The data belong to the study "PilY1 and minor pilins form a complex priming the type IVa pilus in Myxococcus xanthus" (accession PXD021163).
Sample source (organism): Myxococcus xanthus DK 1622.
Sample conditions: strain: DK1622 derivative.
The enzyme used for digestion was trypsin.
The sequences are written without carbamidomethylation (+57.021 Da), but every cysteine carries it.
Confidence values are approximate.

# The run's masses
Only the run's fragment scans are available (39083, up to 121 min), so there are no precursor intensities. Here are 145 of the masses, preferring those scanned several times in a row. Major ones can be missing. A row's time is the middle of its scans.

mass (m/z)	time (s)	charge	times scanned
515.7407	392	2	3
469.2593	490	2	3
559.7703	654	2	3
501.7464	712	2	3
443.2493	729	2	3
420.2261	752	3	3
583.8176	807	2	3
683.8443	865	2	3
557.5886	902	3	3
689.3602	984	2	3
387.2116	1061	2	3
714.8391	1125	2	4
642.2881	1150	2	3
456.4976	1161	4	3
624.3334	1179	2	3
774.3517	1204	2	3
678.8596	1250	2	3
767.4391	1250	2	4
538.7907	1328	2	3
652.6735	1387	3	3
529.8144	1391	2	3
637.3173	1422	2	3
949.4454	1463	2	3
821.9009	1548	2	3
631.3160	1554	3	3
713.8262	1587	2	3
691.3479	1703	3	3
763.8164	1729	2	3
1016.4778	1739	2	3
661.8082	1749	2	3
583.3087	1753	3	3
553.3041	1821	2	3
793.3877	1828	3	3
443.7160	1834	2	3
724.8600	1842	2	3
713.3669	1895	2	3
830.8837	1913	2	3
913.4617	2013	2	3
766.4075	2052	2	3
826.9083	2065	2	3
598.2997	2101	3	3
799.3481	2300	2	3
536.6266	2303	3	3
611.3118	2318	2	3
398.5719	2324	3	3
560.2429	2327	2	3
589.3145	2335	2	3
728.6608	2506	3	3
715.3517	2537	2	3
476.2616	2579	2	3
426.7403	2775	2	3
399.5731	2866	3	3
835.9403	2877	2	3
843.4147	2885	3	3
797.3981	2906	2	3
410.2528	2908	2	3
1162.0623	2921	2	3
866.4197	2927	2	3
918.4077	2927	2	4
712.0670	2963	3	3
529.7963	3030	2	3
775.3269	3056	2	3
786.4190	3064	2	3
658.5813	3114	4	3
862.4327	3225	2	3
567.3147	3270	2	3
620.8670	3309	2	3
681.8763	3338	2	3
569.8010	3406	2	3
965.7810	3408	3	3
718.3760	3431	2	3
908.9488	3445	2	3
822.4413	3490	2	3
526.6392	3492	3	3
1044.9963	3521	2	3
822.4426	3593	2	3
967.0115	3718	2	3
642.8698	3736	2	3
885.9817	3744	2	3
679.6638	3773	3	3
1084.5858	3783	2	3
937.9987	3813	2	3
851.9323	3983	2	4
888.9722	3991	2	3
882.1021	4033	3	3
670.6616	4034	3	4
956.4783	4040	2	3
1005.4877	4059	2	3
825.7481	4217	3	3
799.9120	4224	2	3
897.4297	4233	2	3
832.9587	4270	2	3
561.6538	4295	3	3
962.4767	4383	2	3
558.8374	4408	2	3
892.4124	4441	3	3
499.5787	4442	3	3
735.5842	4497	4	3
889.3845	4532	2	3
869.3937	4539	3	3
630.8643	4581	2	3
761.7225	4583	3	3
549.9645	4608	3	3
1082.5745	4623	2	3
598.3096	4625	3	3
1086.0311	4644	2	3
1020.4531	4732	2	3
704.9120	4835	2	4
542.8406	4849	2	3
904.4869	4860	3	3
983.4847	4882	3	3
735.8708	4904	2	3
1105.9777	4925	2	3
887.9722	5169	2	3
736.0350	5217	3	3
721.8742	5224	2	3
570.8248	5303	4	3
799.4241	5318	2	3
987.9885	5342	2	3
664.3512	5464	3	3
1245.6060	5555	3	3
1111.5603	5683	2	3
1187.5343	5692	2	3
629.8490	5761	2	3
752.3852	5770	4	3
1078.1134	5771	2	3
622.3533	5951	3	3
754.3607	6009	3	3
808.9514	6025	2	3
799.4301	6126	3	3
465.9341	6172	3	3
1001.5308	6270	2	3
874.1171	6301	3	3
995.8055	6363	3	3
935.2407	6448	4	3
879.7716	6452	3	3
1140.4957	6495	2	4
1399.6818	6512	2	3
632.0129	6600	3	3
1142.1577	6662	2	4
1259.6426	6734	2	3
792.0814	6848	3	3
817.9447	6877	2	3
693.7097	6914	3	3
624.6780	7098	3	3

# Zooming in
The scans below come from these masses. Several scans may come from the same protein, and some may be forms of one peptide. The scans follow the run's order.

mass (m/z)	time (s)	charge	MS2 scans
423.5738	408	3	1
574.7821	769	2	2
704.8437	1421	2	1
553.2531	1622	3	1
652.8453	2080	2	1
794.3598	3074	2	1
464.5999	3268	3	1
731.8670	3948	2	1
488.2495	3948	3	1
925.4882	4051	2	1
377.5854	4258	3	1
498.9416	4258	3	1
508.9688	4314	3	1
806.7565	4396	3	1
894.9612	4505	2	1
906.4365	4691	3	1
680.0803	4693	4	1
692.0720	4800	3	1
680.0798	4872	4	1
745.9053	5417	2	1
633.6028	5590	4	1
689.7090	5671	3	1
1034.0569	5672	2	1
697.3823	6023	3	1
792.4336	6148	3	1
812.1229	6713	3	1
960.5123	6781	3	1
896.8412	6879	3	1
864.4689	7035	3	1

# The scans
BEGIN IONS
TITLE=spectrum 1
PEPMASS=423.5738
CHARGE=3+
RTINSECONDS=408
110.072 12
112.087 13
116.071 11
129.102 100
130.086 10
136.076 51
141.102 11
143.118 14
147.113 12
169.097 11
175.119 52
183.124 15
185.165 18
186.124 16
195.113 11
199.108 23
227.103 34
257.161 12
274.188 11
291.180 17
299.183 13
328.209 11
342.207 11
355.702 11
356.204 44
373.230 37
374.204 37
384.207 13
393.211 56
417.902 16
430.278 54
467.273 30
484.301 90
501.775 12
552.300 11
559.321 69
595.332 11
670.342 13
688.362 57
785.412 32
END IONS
Annotated peaks: 175.12 = y1 +R; 274.19 = y2 +V; 430.28 = y4 +GV; 559.32 = y5 +E; 688.36 = y6 +E; 785.41 = y7 +P; 393.21 = y7^2; 299.18 = b3 +RAA; 356.20 = b4 +G; 484.30 = b5 +K; 291.18 = b6^2 +P; 355.70 = b7^2 +E; 257.16 = y2-NH3; 384.21 = y7-H2O^2; 467.27 = b5-NH3; 328.21 = a4; 417.90 = precursor-NH3^3; 186.12 = GK internal; 199.11 = PE-CO internal; 227.10 = PE internal; 112.09 = R-NH3 immonium
Match: RAAGKPEEGVVR
Match probability: 0.99
Also possible: none
From: histidine kinase (MXAN_6964, Q1CWZ4)

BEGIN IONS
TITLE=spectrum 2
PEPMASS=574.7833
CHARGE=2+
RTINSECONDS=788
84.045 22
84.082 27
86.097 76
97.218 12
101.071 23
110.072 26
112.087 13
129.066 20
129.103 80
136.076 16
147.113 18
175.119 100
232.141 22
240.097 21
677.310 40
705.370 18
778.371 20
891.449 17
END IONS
Annotated peaks: 175.12 = y1 +R; 232.14 = y2 +G; 677.31 = y7; 778.37 = y8 +T; 891.45 = y9 +L; 240.10 = b2-H2O; 129.07 = GA internal; 84.05 = E-H2O immonium; 86.10 = L/I immonium; 101.07 = Q immonium; 112.09 = R-NH3 immonium
Match: EQLTTGATDGR
Match probability: 0.85
Also possible: none
From: histidine kinase (MXAN_6964, Q1CWZ4)

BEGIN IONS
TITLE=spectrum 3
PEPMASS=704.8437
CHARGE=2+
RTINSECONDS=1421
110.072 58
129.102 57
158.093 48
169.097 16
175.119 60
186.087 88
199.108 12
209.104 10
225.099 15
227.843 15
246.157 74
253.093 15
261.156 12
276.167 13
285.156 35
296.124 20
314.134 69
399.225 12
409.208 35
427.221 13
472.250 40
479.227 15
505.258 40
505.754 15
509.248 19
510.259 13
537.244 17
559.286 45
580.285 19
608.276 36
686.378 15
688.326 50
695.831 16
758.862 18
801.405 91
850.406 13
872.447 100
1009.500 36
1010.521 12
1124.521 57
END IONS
Annotated peaks: 175.12 = y1 +R; 246.16 = y2 +A; 472.25 = y4 +PE; 559.29 = y5 +S; 688.33 = y6 +E; 801.41 = y7 +L; 872.45 = y8 +A; 1009.50 = y9 +H; 505.26 = y9^2; 1124.52 = y10 +D; 186.09 = b2 +NA; 285.16 = b3 +V; 537.24 = b5 +DH; 608.28 = b6 +A; 850.41 = b8 +LE; 296.12 = b6-NH3^2; 158.09 = a2; 509.25 = a5; 580.29 = a6; 695.83 = precursor-H2O^2; 209.10 = HA internal; 225.10 = DH-CO internal; 253.09 = DH internal; 314.13 = ESP internal; 427.22 = LESP internal; 110.07 = H immonium
Match: NAVDHALESPEAR
Match probability: 0.99
Also possible: none
From: histidine kinase (MXAN_6964, Q1CWZ4)

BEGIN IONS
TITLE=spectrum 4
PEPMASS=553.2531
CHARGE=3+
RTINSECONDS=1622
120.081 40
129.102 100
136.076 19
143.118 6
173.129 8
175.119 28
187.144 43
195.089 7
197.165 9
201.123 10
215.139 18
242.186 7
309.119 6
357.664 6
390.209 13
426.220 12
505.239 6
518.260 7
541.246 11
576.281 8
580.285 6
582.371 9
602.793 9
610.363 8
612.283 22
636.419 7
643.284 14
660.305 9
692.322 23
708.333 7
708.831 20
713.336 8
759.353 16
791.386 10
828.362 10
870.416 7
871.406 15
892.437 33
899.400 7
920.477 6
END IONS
Annotated peaks: 175.12 = y1 +R; 426.22 = y3 +NH; 541.25 = y4 +D; 612.28 = y5 +A; 759.35 = y6 +F; 195.09 = b2 +HG; 643.28 = b6; 357.66 = b7^2 +A; 828.36 = b9 +GG; 899.40 = b10 +A; 871.41 = a10; 120.08 = F immonium; 136.08 = Y immonium
Match: HGLYGDAGGAFADNHR
Match probability: 0.99
Also possible: none
From: Glycogen synthase (glgA, Q1DCS0)
Looks chimeric with: TLTVSSDEVR, 2+, precursor 553.79. Ions: 215.14 = b2; 518.26 = y4; 692.32 = y6; 791.39 = y7; 892.44 = y8

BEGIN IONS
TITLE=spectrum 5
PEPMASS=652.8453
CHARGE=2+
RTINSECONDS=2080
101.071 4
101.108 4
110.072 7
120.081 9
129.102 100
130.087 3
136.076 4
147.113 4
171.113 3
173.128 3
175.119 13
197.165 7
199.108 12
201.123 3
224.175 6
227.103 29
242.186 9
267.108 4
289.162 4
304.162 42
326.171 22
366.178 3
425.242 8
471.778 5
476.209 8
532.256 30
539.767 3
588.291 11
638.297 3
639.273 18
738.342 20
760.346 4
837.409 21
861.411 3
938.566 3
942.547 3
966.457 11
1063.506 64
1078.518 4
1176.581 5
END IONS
Annotated peaks: 175.12 = y1 +R; 304.16 = y2 +E; 476.21 = y4 +GD; 639.27 = y5 +Y; 738.34 = y6 +V; 837.41 = y7 +V; 966.46 = y8 +E; 1063.51 = y9 +P; 532.26 = y9^2; 1176.58 = y10 +L; 242.19 = b2 +KL; 224.18 = b2-H2O; 101.11 = a1; 199.11 = PE-CO internal; 227.10 = PE internal; 326.17 = PEV internal; 425.24 = PEVV internal; 136.08 = Y immonium
Match: KLPEVVYGDER
Match probability: 0.99
Also possible: none
From: Acetyltransferase, GNAT family (MXAN_0112, Q1DG28)

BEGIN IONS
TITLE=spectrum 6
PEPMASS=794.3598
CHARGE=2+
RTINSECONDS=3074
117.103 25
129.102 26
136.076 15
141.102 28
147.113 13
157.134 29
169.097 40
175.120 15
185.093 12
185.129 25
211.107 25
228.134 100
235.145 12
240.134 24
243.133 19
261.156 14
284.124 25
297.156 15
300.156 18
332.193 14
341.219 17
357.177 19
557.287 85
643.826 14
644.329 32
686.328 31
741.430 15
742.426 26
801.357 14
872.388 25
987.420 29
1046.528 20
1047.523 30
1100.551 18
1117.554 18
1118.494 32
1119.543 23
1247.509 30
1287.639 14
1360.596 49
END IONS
Annotated peaks: 175.12 = y1 +R; 557.29 = y5; 686.33 = y6 +E; 801.36 = y7 +D; 872.39 = y8 +A; 987.42 = y9 +D; 1247.51 = y11 +EM; 1360.60 = y12 +L; 228.13 = b2 +VQ; 341.22 = b3 +L; 211.11 = b2-NH3; 243.13 = LE internal
Match: VQLEMDADEPPMGR
Match probability: 0.99
Also possible: none
From: Uncharacterized protein (MXAN_3849, Q1D5P2)

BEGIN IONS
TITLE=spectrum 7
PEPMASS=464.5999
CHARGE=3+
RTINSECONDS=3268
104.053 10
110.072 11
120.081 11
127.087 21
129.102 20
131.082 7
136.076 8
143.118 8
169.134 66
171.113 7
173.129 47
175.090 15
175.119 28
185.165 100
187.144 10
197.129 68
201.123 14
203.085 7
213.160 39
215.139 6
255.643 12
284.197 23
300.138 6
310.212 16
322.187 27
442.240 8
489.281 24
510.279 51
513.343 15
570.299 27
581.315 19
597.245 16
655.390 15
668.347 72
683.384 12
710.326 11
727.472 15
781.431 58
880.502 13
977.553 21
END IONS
Annotated peaks: 175.12 = y1 +R; 510.28 = y4 +PTH; 255.64 = y4^2; 581.32 = y5 +A; 668.35 = y6 +S; 781.43 = y7 +I; 880.50 = y8 +V; 977.55 = y9 +P; 489.28 = y9^2; 213.16 = b2 +LV; 284.20 = b3 +A; 185.17 = a2; 143.12 = VA-CO internal; 169.13 = PV-CO internal; 171.11 = VA internal; 173.13 = IS-CO internal; 175.09 = AM-CO internal; 197.13 = PV internal; 201.12 = IS internal; 203.09 = AM internal; 300.14 = AMP internal; 310.21 = PVI internal; 104.05 = M immonium; 110.07 = H immonium
Match: LVAMPVISAPTHR
Match probability: 0.99
Also possible: none
From: Uncharacterized protein (MXAN_3849, Q1D5P2)

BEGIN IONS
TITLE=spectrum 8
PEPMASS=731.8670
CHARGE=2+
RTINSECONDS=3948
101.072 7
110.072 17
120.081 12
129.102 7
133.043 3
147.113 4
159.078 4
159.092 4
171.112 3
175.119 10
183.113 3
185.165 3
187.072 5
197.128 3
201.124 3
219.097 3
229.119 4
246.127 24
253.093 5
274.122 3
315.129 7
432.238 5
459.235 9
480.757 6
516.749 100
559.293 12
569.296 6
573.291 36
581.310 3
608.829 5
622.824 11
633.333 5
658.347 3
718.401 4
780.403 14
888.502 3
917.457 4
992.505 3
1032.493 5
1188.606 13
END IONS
Annotated peaks: 219.10 = y2 +AE; 633.33 = b5; 780.40 = b6 +F; 917.46 = b7 +H; 459.24 = b7^2; 1032.49 = b8 +D; 516.75 = b8^2; 573.29 = b9^2 +L; 622.82 = b10^2 +V; 658.35 = b11^2 +A; 171.11 = VA internal; 201.12 = DL-CO internal; 229.12 = DL internal; 253.09 = HD internal; 110.07 = H immonium; 120.08 = F immonium
Match: RYEALFHDLVAE
Match probability: 0.99
Also possible: none
From: Glycogen synthase (glgA, Q1DCS0)

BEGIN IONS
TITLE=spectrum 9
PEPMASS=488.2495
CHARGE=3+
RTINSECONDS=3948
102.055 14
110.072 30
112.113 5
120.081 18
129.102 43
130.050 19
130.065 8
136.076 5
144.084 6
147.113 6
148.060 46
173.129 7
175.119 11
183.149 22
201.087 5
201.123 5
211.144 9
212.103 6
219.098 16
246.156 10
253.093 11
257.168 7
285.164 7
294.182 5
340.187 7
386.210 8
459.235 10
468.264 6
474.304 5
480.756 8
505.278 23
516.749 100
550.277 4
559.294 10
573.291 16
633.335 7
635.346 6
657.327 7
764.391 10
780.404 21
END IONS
Same neutral mass as scan 8, at another charge and at about the same time. The peaks in common include scan 8's b5, b6, b7^2, b8^2, b9^2 and y2.
Annotated peaks: 148.06 = y1 +E; 219.10 = y2 +A; 633.34 = b5; 780.40 = b6 +F; 459.24 = b7^2 +H; 516.75 = b8^2 +D; 573.29 = b9^2 +L; 130.05 = y1-H2O; 201.09 = y2-H2O; 253.09 = HD internal; 102.06 = E immonium; 110.07 = H immonium; 120.08 = F immonium; 136.08 = Y immonium
Match: RYEALFHDLVAE
Match probability: 0.99
Also possible: none
From: Glycogen synthase (glgA, Q1DCS0)

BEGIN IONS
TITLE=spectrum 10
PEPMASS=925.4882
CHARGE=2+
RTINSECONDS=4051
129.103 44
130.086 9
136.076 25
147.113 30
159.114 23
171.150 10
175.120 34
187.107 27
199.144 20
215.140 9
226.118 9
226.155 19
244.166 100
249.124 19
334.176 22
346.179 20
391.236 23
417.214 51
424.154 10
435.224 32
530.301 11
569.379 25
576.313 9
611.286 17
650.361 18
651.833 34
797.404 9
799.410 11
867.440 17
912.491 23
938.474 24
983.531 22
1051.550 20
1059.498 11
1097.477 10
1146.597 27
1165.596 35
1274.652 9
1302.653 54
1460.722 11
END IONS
Annotated peaks: 147.11 = y1 +K; 244.17 = y2 +P; 391.24 = y3 +F; 576.31 = y5 +GQ; 867.44 = y7 +YQ; 938.47 = y8 +A; 1051.55 = y9 +L; 1165.60 = y10 +N; 1302.65 = y11 +H; 651.83 = y11^2; 187.11 = b2 +SV; 334.18 = b3 +F; 435.22 = b4 +T; 799.41 = b7 +IHN; 912.49 = b8 +L; 983.53 = b9 +A; 1146.60 = b10 +Y; 1274.65 = b11 +Q; 129.10 = y1-H2O; 130.09 = y1-NH3; 226.16 = y2-H2O; 417.21 = b4-H2O; 530.30 = b5-H2O; 159.11 = a2; 215.14 = TI internal; 249.12 = FT internal; 136.08 = Y immonium
Match: SVFTIHNLAYQGQFPK
Match probability: 0.99
Also possible: none
From: Glycogen synthase (glgA, Q1DCS0)

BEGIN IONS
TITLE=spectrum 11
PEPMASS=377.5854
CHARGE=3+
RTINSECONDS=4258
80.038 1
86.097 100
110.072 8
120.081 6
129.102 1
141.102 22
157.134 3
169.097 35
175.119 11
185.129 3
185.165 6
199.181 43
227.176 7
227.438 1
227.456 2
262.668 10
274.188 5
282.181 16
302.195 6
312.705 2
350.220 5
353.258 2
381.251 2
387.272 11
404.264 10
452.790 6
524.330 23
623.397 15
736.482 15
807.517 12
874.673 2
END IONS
Annotated peaks: 175.12 = y1 +R; 274.19 = y2 +V; 387.27 = y3 +L; 524.33 = y4 +H; 262.67 = y4^2; 623.40 = y5 +V; 736.48 = y6 +L; 807.52 = y7 +A; 404.26 = y7^2; 452.79 = y8^2 +P; 302.20 = y8^3; 227.18 = b2 +LL; 199.18 = a2; 141.10 = PA-CO internal; 157.13 = AL-CO internal; 169.10 = PA internal; 185.13 = AL internal; 282.18 = LPA internal; 350.22 = LVH internal; 381.25 = PALV internal; 86.10 = L/I immonium; 110.07 = H immonium
Match: LLPALVHLVR
Match probability: 0.99
Also possible: none
From: histidine kinase (MXAN_6964, Q1CWZ4)

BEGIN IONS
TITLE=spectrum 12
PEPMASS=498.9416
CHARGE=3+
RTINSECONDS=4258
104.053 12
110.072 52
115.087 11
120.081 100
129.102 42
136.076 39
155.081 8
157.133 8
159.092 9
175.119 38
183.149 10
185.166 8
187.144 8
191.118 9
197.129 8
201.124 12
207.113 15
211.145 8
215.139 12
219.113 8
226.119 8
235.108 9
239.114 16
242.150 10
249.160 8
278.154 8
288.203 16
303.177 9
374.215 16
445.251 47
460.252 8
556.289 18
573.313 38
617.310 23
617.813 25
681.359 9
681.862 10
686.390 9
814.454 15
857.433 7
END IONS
Annotated peaks: 175.12 = y1 +R; 303.18 = y2 +Q; 374.22 = y3 +A; 445.25 = y4 +A; 573.31 = y5 +Q; 686.39 = y6 +L; 814.45 = y8 +GA; 219.11 = b2 +FA; 681.36 = b6; 556.29 = y5-NH3; 191.12 = a2; 201.12 = LS internal; 207.11 = AY-CO internal; 235.11 = AY internal; 242.15 = LQ internal; 120.08 = F immonium; 136.08 = Y immonium
Match: FAYLSVGALQAAQR
Match probability: 0.99
Also possible: none
From: Glycogen synthase (glgA, Q1DCS0)

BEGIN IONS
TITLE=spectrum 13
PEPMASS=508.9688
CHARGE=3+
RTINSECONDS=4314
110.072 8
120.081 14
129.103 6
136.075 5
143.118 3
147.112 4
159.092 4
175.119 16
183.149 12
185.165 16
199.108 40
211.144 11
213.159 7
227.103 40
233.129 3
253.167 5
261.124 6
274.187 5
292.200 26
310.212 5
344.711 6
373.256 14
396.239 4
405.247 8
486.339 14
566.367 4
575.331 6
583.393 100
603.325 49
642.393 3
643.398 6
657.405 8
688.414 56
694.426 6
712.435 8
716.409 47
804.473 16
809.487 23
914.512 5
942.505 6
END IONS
Annotated peaks: 175.12 = y1 +R; 274.19 = y2 +V; 373.26 = y3 +V; 486.34 = y4 +L; 583.39 = y5 +P; 292.20 = y5^2; 712.44 = y6 +E; 809.49 = y7 +P; 405.25 = y7^2; 603.33 = b5; 716.41 = b6 +I; 942.51 = b8 +PE; 566.37 = y5-NH3; 694.43 = y6-H2O; 396.24 = y7-H2O^2; 253.17 = b2-NH3; 575.33 = a5; 688.41 = a6; 914.51 = a8; 183.15 = IP-CO internal; 185.17 = LV-CO internal; 199.11 = PE-CO internal; 211.14 = IP internal; 213.16 = LV internal; 227.10 = PE internal; 310.21 = PLV internal; 120.08 = F immonium
Match: LREFGIPEPLVVR
Match probability: 0.99
Also possible: none
From: Uncharacterized protein (MXAN_3849, Q1D5P2)

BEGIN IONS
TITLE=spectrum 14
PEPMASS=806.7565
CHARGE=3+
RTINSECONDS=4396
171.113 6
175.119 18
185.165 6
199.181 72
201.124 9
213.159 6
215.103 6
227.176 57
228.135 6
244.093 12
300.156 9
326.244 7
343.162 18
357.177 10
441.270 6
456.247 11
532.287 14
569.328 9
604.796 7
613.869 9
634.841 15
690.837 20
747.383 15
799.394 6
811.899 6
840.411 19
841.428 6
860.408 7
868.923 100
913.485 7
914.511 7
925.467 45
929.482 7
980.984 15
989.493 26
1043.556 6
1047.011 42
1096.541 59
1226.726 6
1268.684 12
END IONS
Annotated peaks: 175.12 = y1 +R; 532.29 = y10^2; 690.84 = y13^2 +GME; 747.38 = y14^2 +L; 811.90 = y15^2 +E; 840.41 = y16^2 +G; 868.92 = y17^2 +G; 925.47 = y18^2 +L; 989.49 = y19^2 +Q; 1047.01 = y20^2 +D; 1096.54 = y21^2 +V; 227.18 = b2 +II; 326.24 = b3 +V; 441.27 = b4 +D; 569.33 = b5 +Q; 860.41 = y17-NH3^2; 980.98 = y19-NH3^2; 199.18 = a2; 171.11 = LG internal; 185.17 = IV-CO internal; 213.16 = IV internal; 215.10 = VD internal; 228.14 = LGG internal; 244.09 = DQ internal; 300.16 = GEL internal; 343.16 = VDQ internal; 357.18 = DQL internal; 456.25 = IVDQ internal
Match: IIVDQLGGELGMETRPGAGTTFR
Match probability: 0.99
Also possible: none
From: histidine kinase (MXAN_6964, Q1CWZ4)

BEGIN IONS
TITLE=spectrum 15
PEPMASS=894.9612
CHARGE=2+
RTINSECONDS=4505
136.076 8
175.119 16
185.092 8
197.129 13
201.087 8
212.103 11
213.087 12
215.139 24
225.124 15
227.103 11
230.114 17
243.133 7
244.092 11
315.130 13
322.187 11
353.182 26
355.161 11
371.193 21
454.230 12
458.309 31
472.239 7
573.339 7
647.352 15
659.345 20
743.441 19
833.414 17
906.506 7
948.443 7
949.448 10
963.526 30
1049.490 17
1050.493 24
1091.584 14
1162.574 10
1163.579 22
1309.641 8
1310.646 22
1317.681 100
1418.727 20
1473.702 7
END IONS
Annotated peaks: 175.12 = y1 +R; 458.31 = y4 +GLL; 573.34 = y5 +D; 743.44 = y7 +GL; 906.51 = y8 +Y; 963.53 = y9 +G; 1091.58 = y10 +Q; 1317.68 = y12 +PE; 659.35 = y12^2; 1418.73 = y13 +T; 243.13 = b2 +EI; 371.19 = b3 +Q; 472.24 = b4 +T; 225.12 = b2-H2O; 353.18 = b3-H2O; 454.23 = b4-H2O; 215.14 = a2; 212.10 = QT-H2O internal; 227.10 = PE internal; 230.11 = QT internal; 355.16 = PEQ internal; 136.08 = Y immonium
Match: EIQTPEQGYGLDGLLR
Match probability: 0.99
Also possible: none
From: Glycogen synthase (glgA, Q1DCS0)
Looks chimeric with: GGEAYFLTDGEPVEFR, 2+, precursor 893.92. Ions: 244.09 = b3; 315.13 = b4; 322.19 = y2; 647.35 = y5; 833.41 = y7; 948.44 = y8; 1049.49 = y9; 1162.57 = y10; 1309.64 = y11

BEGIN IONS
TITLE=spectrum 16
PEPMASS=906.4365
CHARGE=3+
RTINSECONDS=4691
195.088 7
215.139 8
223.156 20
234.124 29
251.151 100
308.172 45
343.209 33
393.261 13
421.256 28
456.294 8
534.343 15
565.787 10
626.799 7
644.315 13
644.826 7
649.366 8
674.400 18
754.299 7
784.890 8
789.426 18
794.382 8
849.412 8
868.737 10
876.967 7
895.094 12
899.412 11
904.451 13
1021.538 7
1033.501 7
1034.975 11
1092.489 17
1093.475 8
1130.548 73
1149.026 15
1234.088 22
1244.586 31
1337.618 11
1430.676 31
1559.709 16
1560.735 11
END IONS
Annotated peaks: 343.21 = y3 +PAR; 456.29 = y4 +L; 674.40 = y6 +AF; 789.43 = y7 +D; 904.45 = y8 +D; 1033.50 = y9 +E; 1130.55 = y10 +P; 565.79 = y10^2; 1244.59 = y11 +N; 1430.68 = y12 +W; 1559.71 = y13 +E; 899.41 = y15^2 +TH; 1034.98 = y18^2 +GVD; 1092.49 = y19^2 +N(+0.98); 1149.03 = y20^2 +L; 1234.09 = y22^2 +GI; 868.74 = y23^3 +H; 251.15 = b2 +LH; 308.17 = b3 +G; 421.26 = b4 +I; 534.34 = b5 +L; 649.37 = b6 +N(+0.98); 1021.54 = b10; 644.32 = b12^2 +HE; 794.38 = b14^2 +WN; 223.16 = a2; 393.26 = a4; 195.09 = HG internal
Match: LHGILN(+0.98)GVDTHEWNPEDDAFLPAR
Match probability: 0.99
Also possible: none
From: Glycogen synthase (glgA, Q1DCS0)

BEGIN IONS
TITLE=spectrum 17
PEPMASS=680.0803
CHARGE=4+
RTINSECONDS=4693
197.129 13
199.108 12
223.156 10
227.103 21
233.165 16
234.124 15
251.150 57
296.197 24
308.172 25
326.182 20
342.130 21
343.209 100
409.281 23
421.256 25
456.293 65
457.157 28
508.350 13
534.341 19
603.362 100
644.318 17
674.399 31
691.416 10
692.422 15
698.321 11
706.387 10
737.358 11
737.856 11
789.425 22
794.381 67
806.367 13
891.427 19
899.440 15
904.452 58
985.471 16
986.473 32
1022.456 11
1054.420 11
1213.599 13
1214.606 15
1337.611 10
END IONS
The same neutral mass as scan 16, at another charge and at about the same time. Recurring here: that scan's b5, b12^2, b14^2, y3, y4, y6, y7 and y8.
Annotated peaks: 343.21 = y3 +PAR; 456.29 = y4 +L; 603.36 = y5 +F; 674.40 = y6 +A; 789.43 = y7 +D; 904.45 = y8 +D; 251.15 = b2 +LH; 308.17 = b3 +G; 421.26 = b4 +I; 534.34 = b5 +L; 706.39 = b7 +N(+0.98)G; 644.32 = b12^2; 737.36 = b13^2 +W; 794.38 = b14^2 +N; 1022.46 = b18^2; 326.18 = y3-NH3; 223.16 = a2; 199.11 = PE-CO internal; 227.10 = PE internal; 342.13 = PED internal; 457.16 = PEDD internal; 737.86 = b13^2 isotope
Match: LHGILN(+0.98)GVDTHEWNPEDDAFLPAR
Match probability: 0.95
Also possible: none
From: Glycogen synthase (glgA, Q1DCS0)

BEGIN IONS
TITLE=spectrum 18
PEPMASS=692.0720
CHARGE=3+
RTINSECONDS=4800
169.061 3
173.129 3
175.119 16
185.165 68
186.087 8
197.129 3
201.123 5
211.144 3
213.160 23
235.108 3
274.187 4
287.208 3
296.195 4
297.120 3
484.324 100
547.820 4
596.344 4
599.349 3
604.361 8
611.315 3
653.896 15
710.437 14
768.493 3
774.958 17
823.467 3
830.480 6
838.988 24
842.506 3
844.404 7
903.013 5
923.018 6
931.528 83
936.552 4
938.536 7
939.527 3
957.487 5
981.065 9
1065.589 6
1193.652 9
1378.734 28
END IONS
Annotated peaks: 175.12 = y1 +R; 274.19 = y2 +V; 484.32 = y4 +PL; 599.35 = y5 +D; 938.54 = y8 +PLE; 547.82 = y9^2 +R; 604.36 = y10^2 +L; 653.90 = y11^2 +V; 710.44 = y12^2 +I; 774.96 = y13^2 +E; 838.99 = y14^2 +Q; 903.01 = y15^2 +Q; 931.53 = y16^2 +G; 981.07 = y17^2 +V; 213.16 = b2 +LV; 823.47 = y7-H2O; 830.48 = y14-NH3^2; 923.02 = y16-NH3^2; 185.17 = a2; 186.09 = GQ internal; 211.14 = PL internal
Match: LVGQQEIVLRPLEDPLVR
Match probability: 0.99
Also possible: none
From: histidine kinase (MXAN_6964, Q1CWZ4)

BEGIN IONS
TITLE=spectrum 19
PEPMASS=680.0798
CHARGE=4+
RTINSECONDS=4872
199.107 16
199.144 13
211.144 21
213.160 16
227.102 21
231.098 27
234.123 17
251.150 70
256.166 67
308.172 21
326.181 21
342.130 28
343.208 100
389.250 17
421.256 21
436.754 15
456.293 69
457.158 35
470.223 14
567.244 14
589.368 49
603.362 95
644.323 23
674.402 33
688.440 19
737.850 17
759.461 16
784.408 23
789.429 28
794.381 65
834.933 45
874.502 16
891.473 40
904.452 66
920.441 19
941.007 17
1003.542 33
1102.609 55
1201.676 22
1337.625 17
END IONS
The same precursor as scan 17, but 3 min later. Recurring here: scan 17's b12^2, b14^2, y3, y4, y5, y6, y7 and y8.
Annotated peaks: 343.21 = y3 +PAR; 456.29 = y4 +L; 603.36 = y5 +F; 674.40 = y6 +A; 789.43 = y7 +D; 904.45 = y8 +D; 251.15 = b2 +LH; 308.17 = b3 +G; 421.26 = b4 +I; 644.32 = b12^2; 794.38 = b14^2 +WN; 326.18 = y3-NH3; 199.11 = PE-CO internal; 211.14 = LP internal; 227.10 = PE internal; 342.13 = PED internal; 457.16 = PEDD internal
Match: LHGILN(+0.98)GVDTHEWNPEDDAFLPAR
Match probability: 0.75
Also possible: none
From: Glycogen synthase (glgA, Q1DCS0), if the peptide is right

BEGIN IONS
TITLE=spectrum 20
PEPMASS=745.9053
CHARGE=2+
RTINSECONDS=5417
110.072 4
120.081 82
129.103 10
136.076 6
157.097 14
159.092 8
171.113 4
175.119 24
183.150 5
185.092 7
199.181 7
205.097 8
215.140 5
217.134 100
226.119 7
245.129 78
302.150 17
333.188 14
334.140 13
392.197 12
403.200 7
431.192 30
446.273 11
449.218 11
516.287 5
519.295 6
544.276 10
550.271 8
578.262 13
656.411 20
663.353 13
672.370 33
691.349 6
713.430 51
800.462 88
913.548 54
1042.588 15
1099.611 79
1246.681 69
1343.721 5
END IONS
Annotated peaks: 175.12 = y1 +R; 333.19 = y3 +SA; 446.27 = y4 +L; 656.41 = y6 +PI; 713.43 = y7 +G; 800.46 = y8 +S; 913.55 = y9 +L; 1042.59 = y10 +E; 1099.61 = y11 +G; 1246.68 = y12 +F; 1343.72 = y13 +P; 672.37 = y13^2; 245.13 = b2 +FP; 392.20 = b3 +F; 449.22 = b4 +G; 578.26 = b5 +E; 691.35 = b6 +L; 217.13 = a2; 550.27 = a5; 663.35 = a6; 205.10 = FG internal; 302.15 = PFG internal; 334.14 = FGE internal; 431.19 = PFGE internal; 544.28 = PFGEL internal; 120.08 = F immonium
Match: FPFGELSGPILSAR
Match probability: 0.99
Also possible: none
From: Glycogen synthase (glgA, Q1DCS0)

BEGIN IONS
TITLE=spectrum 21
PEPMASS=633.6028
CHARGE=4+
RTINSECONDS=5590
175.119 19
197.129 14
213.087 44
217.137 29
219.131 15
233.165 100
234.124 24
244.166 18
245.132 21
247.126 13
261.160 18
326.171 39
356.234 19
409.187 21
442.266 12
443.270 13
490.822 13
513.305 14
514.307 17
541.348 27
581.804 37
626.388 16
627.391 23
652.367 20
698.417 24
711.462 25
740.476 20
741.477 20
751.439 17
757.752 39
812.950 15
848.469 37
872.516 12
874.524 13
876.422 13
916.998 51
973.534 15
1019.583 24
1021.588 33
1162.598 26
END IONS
Annotated peaks: 175.12 = y1 +R; 711.46 = y6; 356.23 = y6^2; 490.82 = y9^2 +GLV; 541.35 = y10^2 +T; 698.42 = y12^2 +WQ; 812.95 = y14^2 +ND; 848.47 = y15^2 +A; 917.00 = y16^2 +H; 973.53 = y17^2 +I; 757.75 = y20^3 +PDI; 261.16 = b2 +FI; 233.17 = a2; 197.13 = VP internal; 213.09 = PD internal; 326.17 = IPD internal
Match: FIPDIIHANDWQTGLVPVALRR
Match probability: 0.90
Also possible: none
From: Glycogen synthase (glgA, Q1DCS0)

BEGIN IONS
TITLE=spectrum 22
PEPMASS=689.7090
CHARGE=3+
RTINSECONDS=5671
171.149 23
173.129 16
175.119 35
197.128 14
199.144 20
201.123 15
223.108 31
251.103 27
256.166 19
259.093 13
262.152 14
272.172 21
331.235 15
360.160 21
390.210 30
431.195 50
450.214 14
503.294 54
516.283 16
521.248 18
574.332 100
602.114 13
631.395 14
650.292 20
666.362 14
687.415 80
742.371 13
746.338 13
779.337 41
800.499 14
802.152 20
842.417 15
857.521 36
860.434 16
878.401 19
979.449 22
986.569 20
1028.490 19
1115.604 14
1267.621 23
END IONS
Annotated peaks: 175.12 = y1 +R; 262.15 = y2 +S; 390.21 = y3 +Q; 503.29 = y4 +L; 574.33 = y5 +A; 687.42 = y6 +L; 800.50 = y7 +L; 857.52 = y8 +G; 986.57 = y9 +E; 1115.60 = y10 +E; 199.14 = b2 +VV; 256.17 = b3 +G; 742.37 = b9; 1267.62 = b14; 171.15 = a2; 259.09 = EE internal
Match: VVGVGSGEGPLEEGLLALQSR
Match probability: 0.99
Also possible: none
From: Glycogen synthase (glgA, Q1DCS0)
Looks chimeric with: LTEECLLQVTVEEASGMR, 3+, precursor 689.00. Ions: 450.21 = y4; 521.25 = y5; 650.29 = y6; 746.34 = b6; 779.34 = y7; 878.40 = y8; 979.45 = y9

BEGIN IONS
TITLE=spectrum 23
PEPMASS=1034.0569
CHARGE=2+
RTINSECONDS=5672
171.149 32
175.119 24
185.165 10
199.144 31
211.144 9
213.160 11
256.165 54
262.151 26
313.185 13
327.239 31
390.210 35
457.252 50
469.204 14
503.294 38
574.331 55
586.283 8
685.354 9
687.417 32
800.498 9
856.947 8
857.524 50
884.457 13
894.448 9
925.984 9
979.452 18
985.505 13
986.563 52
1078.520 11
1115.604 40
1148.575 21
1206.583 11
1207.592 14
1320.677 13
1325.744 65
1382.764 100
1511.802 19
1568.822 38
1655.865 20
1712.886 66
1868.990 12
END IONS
The same neutral mass as scan 22, at another charge and at about the same time. Recurring here: that scan's y3, y4, y5, y6, y7, y8, y9 and y10.
Annotated peaks: 175.12 = y1 +R; 262.15 = y2 +S; 390.21 = y3 +Q; 503.29 = y4 +L; 574.33 = y5 +A; 687.42 = y6 +L; 800.50 = y7 +L; 857.52 = y8 +G; 986.56 = y9 +E; 1115.60 = y10 +E; 1325.74 = y12 +PL; 1382.76 = y13 +G; 1511.80 = y14 +E; 1568.82 = y15 +G; 1655.87 = y16 +S; 1712.89 = y17 +G; 856.95 = y17^2; 1868.99 = y19 +GV; 199.14 = b2 +VV; 256.17 = b3 +G; 685.35 = b8; 925.98 = y19-H2O^2; 171.15 = a2; 211.14 = PL internal; 313.19 = ALQ internal
Match: VVGVGSGEGPLEEGLLALQSR
Match probability: 0.99
Also possible: none
From: Glycogen synthase (glgA, Q1DCS0)
Looks chimeric with: VILEVGKPLVEDAQVFDVYTGEQIPQGR, 3+, precursor 1033.89. Ions: 213.16 = b2; 457.25 = y4; 884.46 = y8; 985.51 = y9; 1148.58 = y10

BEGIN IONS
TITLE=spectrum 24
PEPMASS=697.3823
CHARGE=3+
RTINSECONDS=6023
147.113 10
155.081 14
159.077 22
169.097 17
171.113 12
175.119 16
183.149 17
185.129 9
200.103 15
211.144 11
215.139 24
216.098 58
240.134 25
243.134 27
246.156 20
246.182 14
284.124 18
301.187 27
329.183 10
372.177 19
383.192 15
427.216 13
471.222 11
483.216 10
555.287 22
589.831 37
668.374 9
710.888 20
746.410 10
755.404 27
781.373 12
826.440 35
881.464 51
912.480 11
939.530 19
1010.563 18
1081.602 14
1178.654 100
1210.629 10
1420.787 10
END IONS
Annotated peaks: 147.11 = y1 +K; 246.18 = y2 +V; 555.29 = y5 +GHD; 668.37 = y6 +L; 755.40 = y7 +S; 826.44 = y8 +A; 939.53 = y9 +L; 1010.56 = y10 +A; 1081.60 = y11 +A; 1178.65 = y12 +P; 589.83 = y12^2; 159.08 = b2 +TG; 216.10 = b3 +G; 329.18 = b4 +L; 912.48 = b11; 483.22 = b6-H2O; 301.19 = a4; 169.10 = PA internal; 171.11 = GL internal; 183.15 = LP-CO internal; 185.13 = AL internal; 200.10 = AGA internal; 211.14 = LP internal; 240.13 = PAA internal
Match: TGGLGDVAGALPAALASLGHDVK
Match probability: 0.99
Also possible: none
From: Glycogen synthase (glgA, Q1DCS0)

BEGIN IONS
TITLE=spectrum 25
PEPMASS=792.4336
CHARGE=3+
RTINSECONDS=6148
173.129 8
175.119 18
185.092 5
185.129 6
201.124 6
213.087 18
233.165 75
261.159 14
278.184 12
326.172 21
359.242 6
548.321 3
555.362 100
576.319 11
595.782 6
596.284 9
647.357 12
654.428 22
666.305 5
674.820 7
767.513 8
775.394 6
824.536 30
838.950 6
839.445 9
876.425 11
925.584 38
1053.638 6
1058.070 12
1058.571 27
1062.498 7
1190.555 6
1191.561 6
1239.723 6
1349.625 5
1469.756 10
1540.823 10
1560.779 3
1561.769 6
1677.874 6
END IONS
Compared with scan 21, this peptide measures about 156.10 Da lighter. Shared peaks include that scan's b2 and y1. Shifted by that mass, divided by the ion's charge: that scan's y6 to 555.36 (y5 here), y6^2 to 278.18 (y5^2 here), y16^2 to 838.95 (y15^2 here).
Annotated peaks: 175.12 = y1 +R; 359.24 = y3 +AL; 555.36 = y5 +PV; 278.18 = y5^2; 654.43 = y6 +V; 767.51 = y7 +L; 824.54 = y8 +G; 925.58 = y9 +T; 1053.64 = y10 +Q; 1239.72 = y11 +W; 838.95 = y15^2; 1058.07 = y19^2; 261.16 = b2 +FI; 233.17 = a2; 185.09 = PD-CO internal; 185.13 = AL internal; 213.09 = PD internal; 326.17 = IPD internal; 576.32 = PDIIH internal; 839.45 = y15^2 isotope; 1058.57 = y19^2 isotope
Match: FIPDIIHANDWQTGLVPVALR
Match probability: 0.99
Also possible: none
From: Glycogen synthase (glgA, Q1DCS0)

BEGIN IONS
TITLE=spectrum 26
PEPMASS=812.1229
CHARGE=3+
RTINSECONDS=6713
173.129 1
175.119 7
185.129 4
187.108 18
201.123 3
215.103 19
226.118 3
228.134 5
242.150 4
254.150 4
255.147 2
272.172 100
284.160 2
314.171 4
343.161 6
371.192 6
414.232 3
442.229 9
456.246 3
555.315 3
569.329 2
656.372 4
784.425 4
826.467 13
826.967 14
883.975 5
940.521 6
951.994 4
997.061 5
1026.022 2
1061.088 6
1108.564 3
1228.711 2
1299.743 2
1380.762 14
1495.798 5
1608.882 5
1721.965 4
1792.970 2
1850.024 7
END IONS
Annotated peaks: 175.12 = y1 +R; 272.17 = y2 +P; 656.37 = y6; 784.43 = y7 +Q; 826.47 = y15^2; 883.98 = y16^2 +D; 940.52 = y17^2 +L; 997.06 = y18^2 +L; 1061.09 = y20^2 +GA; 215.10 = b2 +DV; 314.17 = b3 +V; 371.19 = b4 +G; 442.23 = b5 +A; 555.32 = b6 +L; 255.15 = y2-NH3; 187.11 = a2; 414.23 = a5; 173.13 = SL-CO internal; 185.13 = AL internal; 201.12 = SL internal; 228.13 = VGA internal; 242.15 = LQ internal; 826.97 = y15^2 isotope
Match: DVVGALLDPARPFVSLQGVIDPR
Match probability: 0.99
Also possible: none
From: Fe2OG dioxygenase domain-containing protein (MXAN_2381, Q1D9S2)

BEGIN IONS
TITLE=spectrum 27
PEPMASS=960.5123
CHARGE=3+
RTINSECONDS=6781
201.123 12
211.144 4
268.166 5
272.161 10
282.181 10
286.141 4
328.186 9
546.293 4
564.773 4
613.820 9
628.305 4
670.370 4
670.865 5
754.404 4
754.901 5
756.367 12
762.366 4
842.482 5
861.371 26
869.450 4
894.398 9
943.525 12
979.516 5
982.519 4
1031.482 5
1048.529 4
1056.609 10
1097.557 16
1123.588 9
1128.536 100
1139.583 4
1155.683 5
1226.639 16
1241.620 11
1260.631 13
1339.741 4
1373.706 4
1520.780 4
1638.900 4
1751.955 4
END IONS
Annotated peaks: 861.37 = y7; 1031.48 = y9 +GL; 1128.54 = y10 +P; 564.77 = y10^2; 1241.62 = y11 +L; 201.12 = b2 +SL; 272.16 = b3 +A; 1226.64 = b12; 613.82 = b12^2; 1339.74 = b13 +L; 670.37 = b13^2; 1638.90 = b16 +VSL; 754.40 = b15-H2O^2; 754.90 = b15-NH3^2; 211.14 = LP internal; 268.17 = LPG internal; 282.18 = LPA internal
Match: SLALGADDDRVILVSLLPGLPAEEMER
Match probability: 0.90
Also possible: none
From: Uncharacterized protein (MXAN_3849, Q1D5P2)

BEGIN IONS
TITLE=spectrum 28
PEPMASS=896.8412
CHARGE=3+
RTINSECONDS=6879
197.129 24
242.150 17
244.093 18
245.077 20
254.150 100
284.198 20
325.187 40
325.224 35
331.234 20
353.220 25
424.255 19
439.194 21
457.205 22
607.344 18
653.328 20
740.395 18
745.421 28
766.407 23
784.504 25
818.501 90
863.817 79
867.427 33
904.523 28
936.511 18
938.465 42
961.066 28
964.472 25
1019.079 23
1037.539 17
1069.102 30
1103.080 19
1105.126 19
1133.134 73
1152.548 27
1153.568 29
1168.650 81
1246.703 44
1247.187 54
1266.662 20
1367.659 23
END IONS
Annotated peaks: 784.50 = y8; 818.50 = y16^2; 904.52 = y18^2 +GD; 961.07 = y19^2 +L; 1069.10 = y21^2 +TD; 1133.13 = y23^2 +GA; 1168.65 = y24^2 +A; 1246.70 = y26^2 +GV; 863.82 = y27^3 +P; 197.13 = b2 +VP; 254.15 = b3 +G; 353.22 = b4 +V; 424.26 = b5 +A; 325.22 = a4; 242.15 = ALG internal; 284.20 = LGL internal; 325.19 = PGVA internal
Match: VPGVAGATDLGDGRPTLVLDLAALGLAR
Match probability: 0.90
Also possible: none
From: histidine kinase (MXAN_6964, Q1CWZ4)

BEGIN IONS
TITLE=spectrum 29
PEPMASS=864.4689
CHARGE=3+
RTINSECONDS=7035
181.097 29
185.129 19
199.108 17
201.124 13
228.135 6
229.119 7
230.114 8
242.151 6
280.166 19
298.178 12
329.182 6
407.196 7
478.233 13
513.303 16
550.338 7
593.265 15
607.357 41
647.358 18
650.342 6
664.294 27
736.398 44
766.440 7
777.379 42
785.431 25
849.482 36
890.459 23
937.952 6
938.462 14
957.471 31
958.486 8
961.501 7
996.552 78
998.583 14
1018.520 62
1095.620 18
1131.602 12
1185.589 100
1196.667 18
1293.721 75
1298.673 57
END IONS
Annotated peaks: 550.34 = y4; 607.36 = y5 +G; 736.40 = y6 +E; 849.48 = y7 +L; 996.55 = y8 +F; 1095.62 = y9 +V; 1196.67 = y10 +T; 1293.72 = y11 +P; 647.36 = y11^2; 785.43 = b7; 957.47 = b9 +GD; 1185.59 = b11 +LD; 1298.67 = b12 +L; 181.10 = PT-H2O internal; 199.11 = PT internal; 201.12 = TV internal; 229.12 = DL internal; 280.17 = PTV-H2O internal; 298.18 = PTV internal
Match: GFVREPVGDLDLPTVFLEGYVLR
Match probability: 0.99
Also possible: none
From: Acetyltransferase, GNAT family (MXAN_0112, Q1DG28)
Looks chimeric with: AITQVGTISANGDETIGAIIADAMEK, 3+, precursor 863.77. Ions: 185.13 = b2; 407.20 = y3; 478.23 = y4; 513.30 = b5; 664.29 = y6; 777.38 = y7; 890.46 = y8; 961.50 = y9; 1018.52 = y10; 1131.60 = y11

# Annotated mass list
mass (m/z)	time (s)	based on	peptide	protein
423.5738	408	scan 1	RAAGKPEEGVVR	histidine kinase (Q1CWZ4)
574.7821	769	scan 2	EQLTTGATDGR	histidine kinase (Q1CWZ4)
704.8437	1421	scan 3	NAVDHALESPEAR	histidine kinase (Q1CWZ4)
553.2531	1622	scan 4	HGLYGDAGGAFADNHR	glgA
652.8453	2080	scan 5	KLPEVVYGDER	Acetyltransferase, GNAT family (Q1DG28)
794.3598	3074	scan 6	VQLEMDADEPPMGR	Uncharacterized protein (Q1D5P2)
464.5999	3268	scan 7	LVAMPVISAPTHR	Uncharacterized protein (Q1D5P2)
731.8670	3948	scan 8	RYEALFHDLVAE	glgA
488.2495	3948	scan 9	RYEALFHDLVAE	glgA
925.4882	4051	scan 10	SVFTIHNLAYQGQFPK	glgA
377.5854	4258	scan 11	LLPALVHLVR	histidine kinase (Q1CWZ4)
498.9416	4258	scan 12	FAYLSVGALQAAQR	glgA
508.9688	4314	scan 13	LREFGIPEPLVVR	Uncharacterized protein (Q1D5P2)
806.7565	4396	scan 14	IIVDQLGGELGMETRPGAGTTFR	histidine kinase (Q1CWZ4)
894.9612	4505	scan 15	EIQTPEQGYGLDGLLR	glgA
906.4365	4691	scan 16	LHGILN(+0.98)GVDTHEWNPEDDAFLPAR	glgA
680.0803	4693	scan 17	LHGILN(+0.98)GVDTHEWNPEDDAFLPAR	glgA
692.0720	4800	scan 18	LVGQQEIVLRPLEDPLVR	histidine kinase (Q1CWZ4)
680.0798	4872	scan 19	LHGILN(+0.98)GVDTHEWNPEDDAFLPAR (uncertain)	glgA, if the peptide is right
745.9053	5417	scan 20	FPFGELSGPILSAR	glgA
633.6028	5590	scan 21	FIPDIIHANDWQTGLVPVALRR	glgA
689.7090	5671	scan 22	VVGVGSGEGPLEEGLLALQSR	glgA
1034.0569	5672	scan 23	VVGVGSGEGPLEEGLLALQSR	glgA
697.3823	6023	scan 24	TGGLGDVAGALPAALASLGHDVK	glgA
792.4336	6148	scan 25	FIPDIIHANDWQTGLVPVALR	glgA
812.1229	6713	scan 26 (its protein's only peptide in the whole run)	DVVGALLDPARPFVSLQGVIDPR	Fe2OG dioxygenase domain-containing protein (Q1D9S2) (rests on one peptide)
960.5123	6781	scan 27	SLALGADDDRVILVSLLPGLPAEEMER	Uncharacterized protein (Q1D5P2)
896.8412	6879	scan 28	VPGVAGATDLGDGRPTLVLDLAALGLAR	histidine kinase (Q1CWZ4)
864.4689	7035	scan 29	GFVREPVGDLDLPTVFLEGYVLR	Acetyltransferase, GNAT family (Q1DG28)

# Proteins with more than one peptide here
- Scans 1, 2, 3, 11, 14, 18 and 28: 7 peptides of histidine kinase (MXAN_6964, Q1CWZ4). These scans cover residues 161-171, 390-424, 497-519 and 619-664 of its 683 residues.
- Scans 4, 8, 9, 10, 12, 15, 16, 17, 20, 21, 22, 23, 24 and 25: 11 peptides of Glycogen synthase (glgA, Q1DCS0). These scans cover residues 16-38, 64-77, 97-112, 114-127, 130-151, 163-178, 226-241, 247-270, 329-349 and 466-477 of its 477 residues. Scan 19 may belong here too.
- Scans 5 and 29: 2 peptides of Acetyltransferase, GNAT family (MXAN_0112, Q1DG28). These scans cover residues 38-48 and 150-172 of its 176 residues.
- Scans 6, 7, 13 and 27: 4 peptides of Uncharacterized protein (MXAN_3849, Q1D5P2). These scans cover residues 21-33, 53-79 and 84-110 of its 112 residues.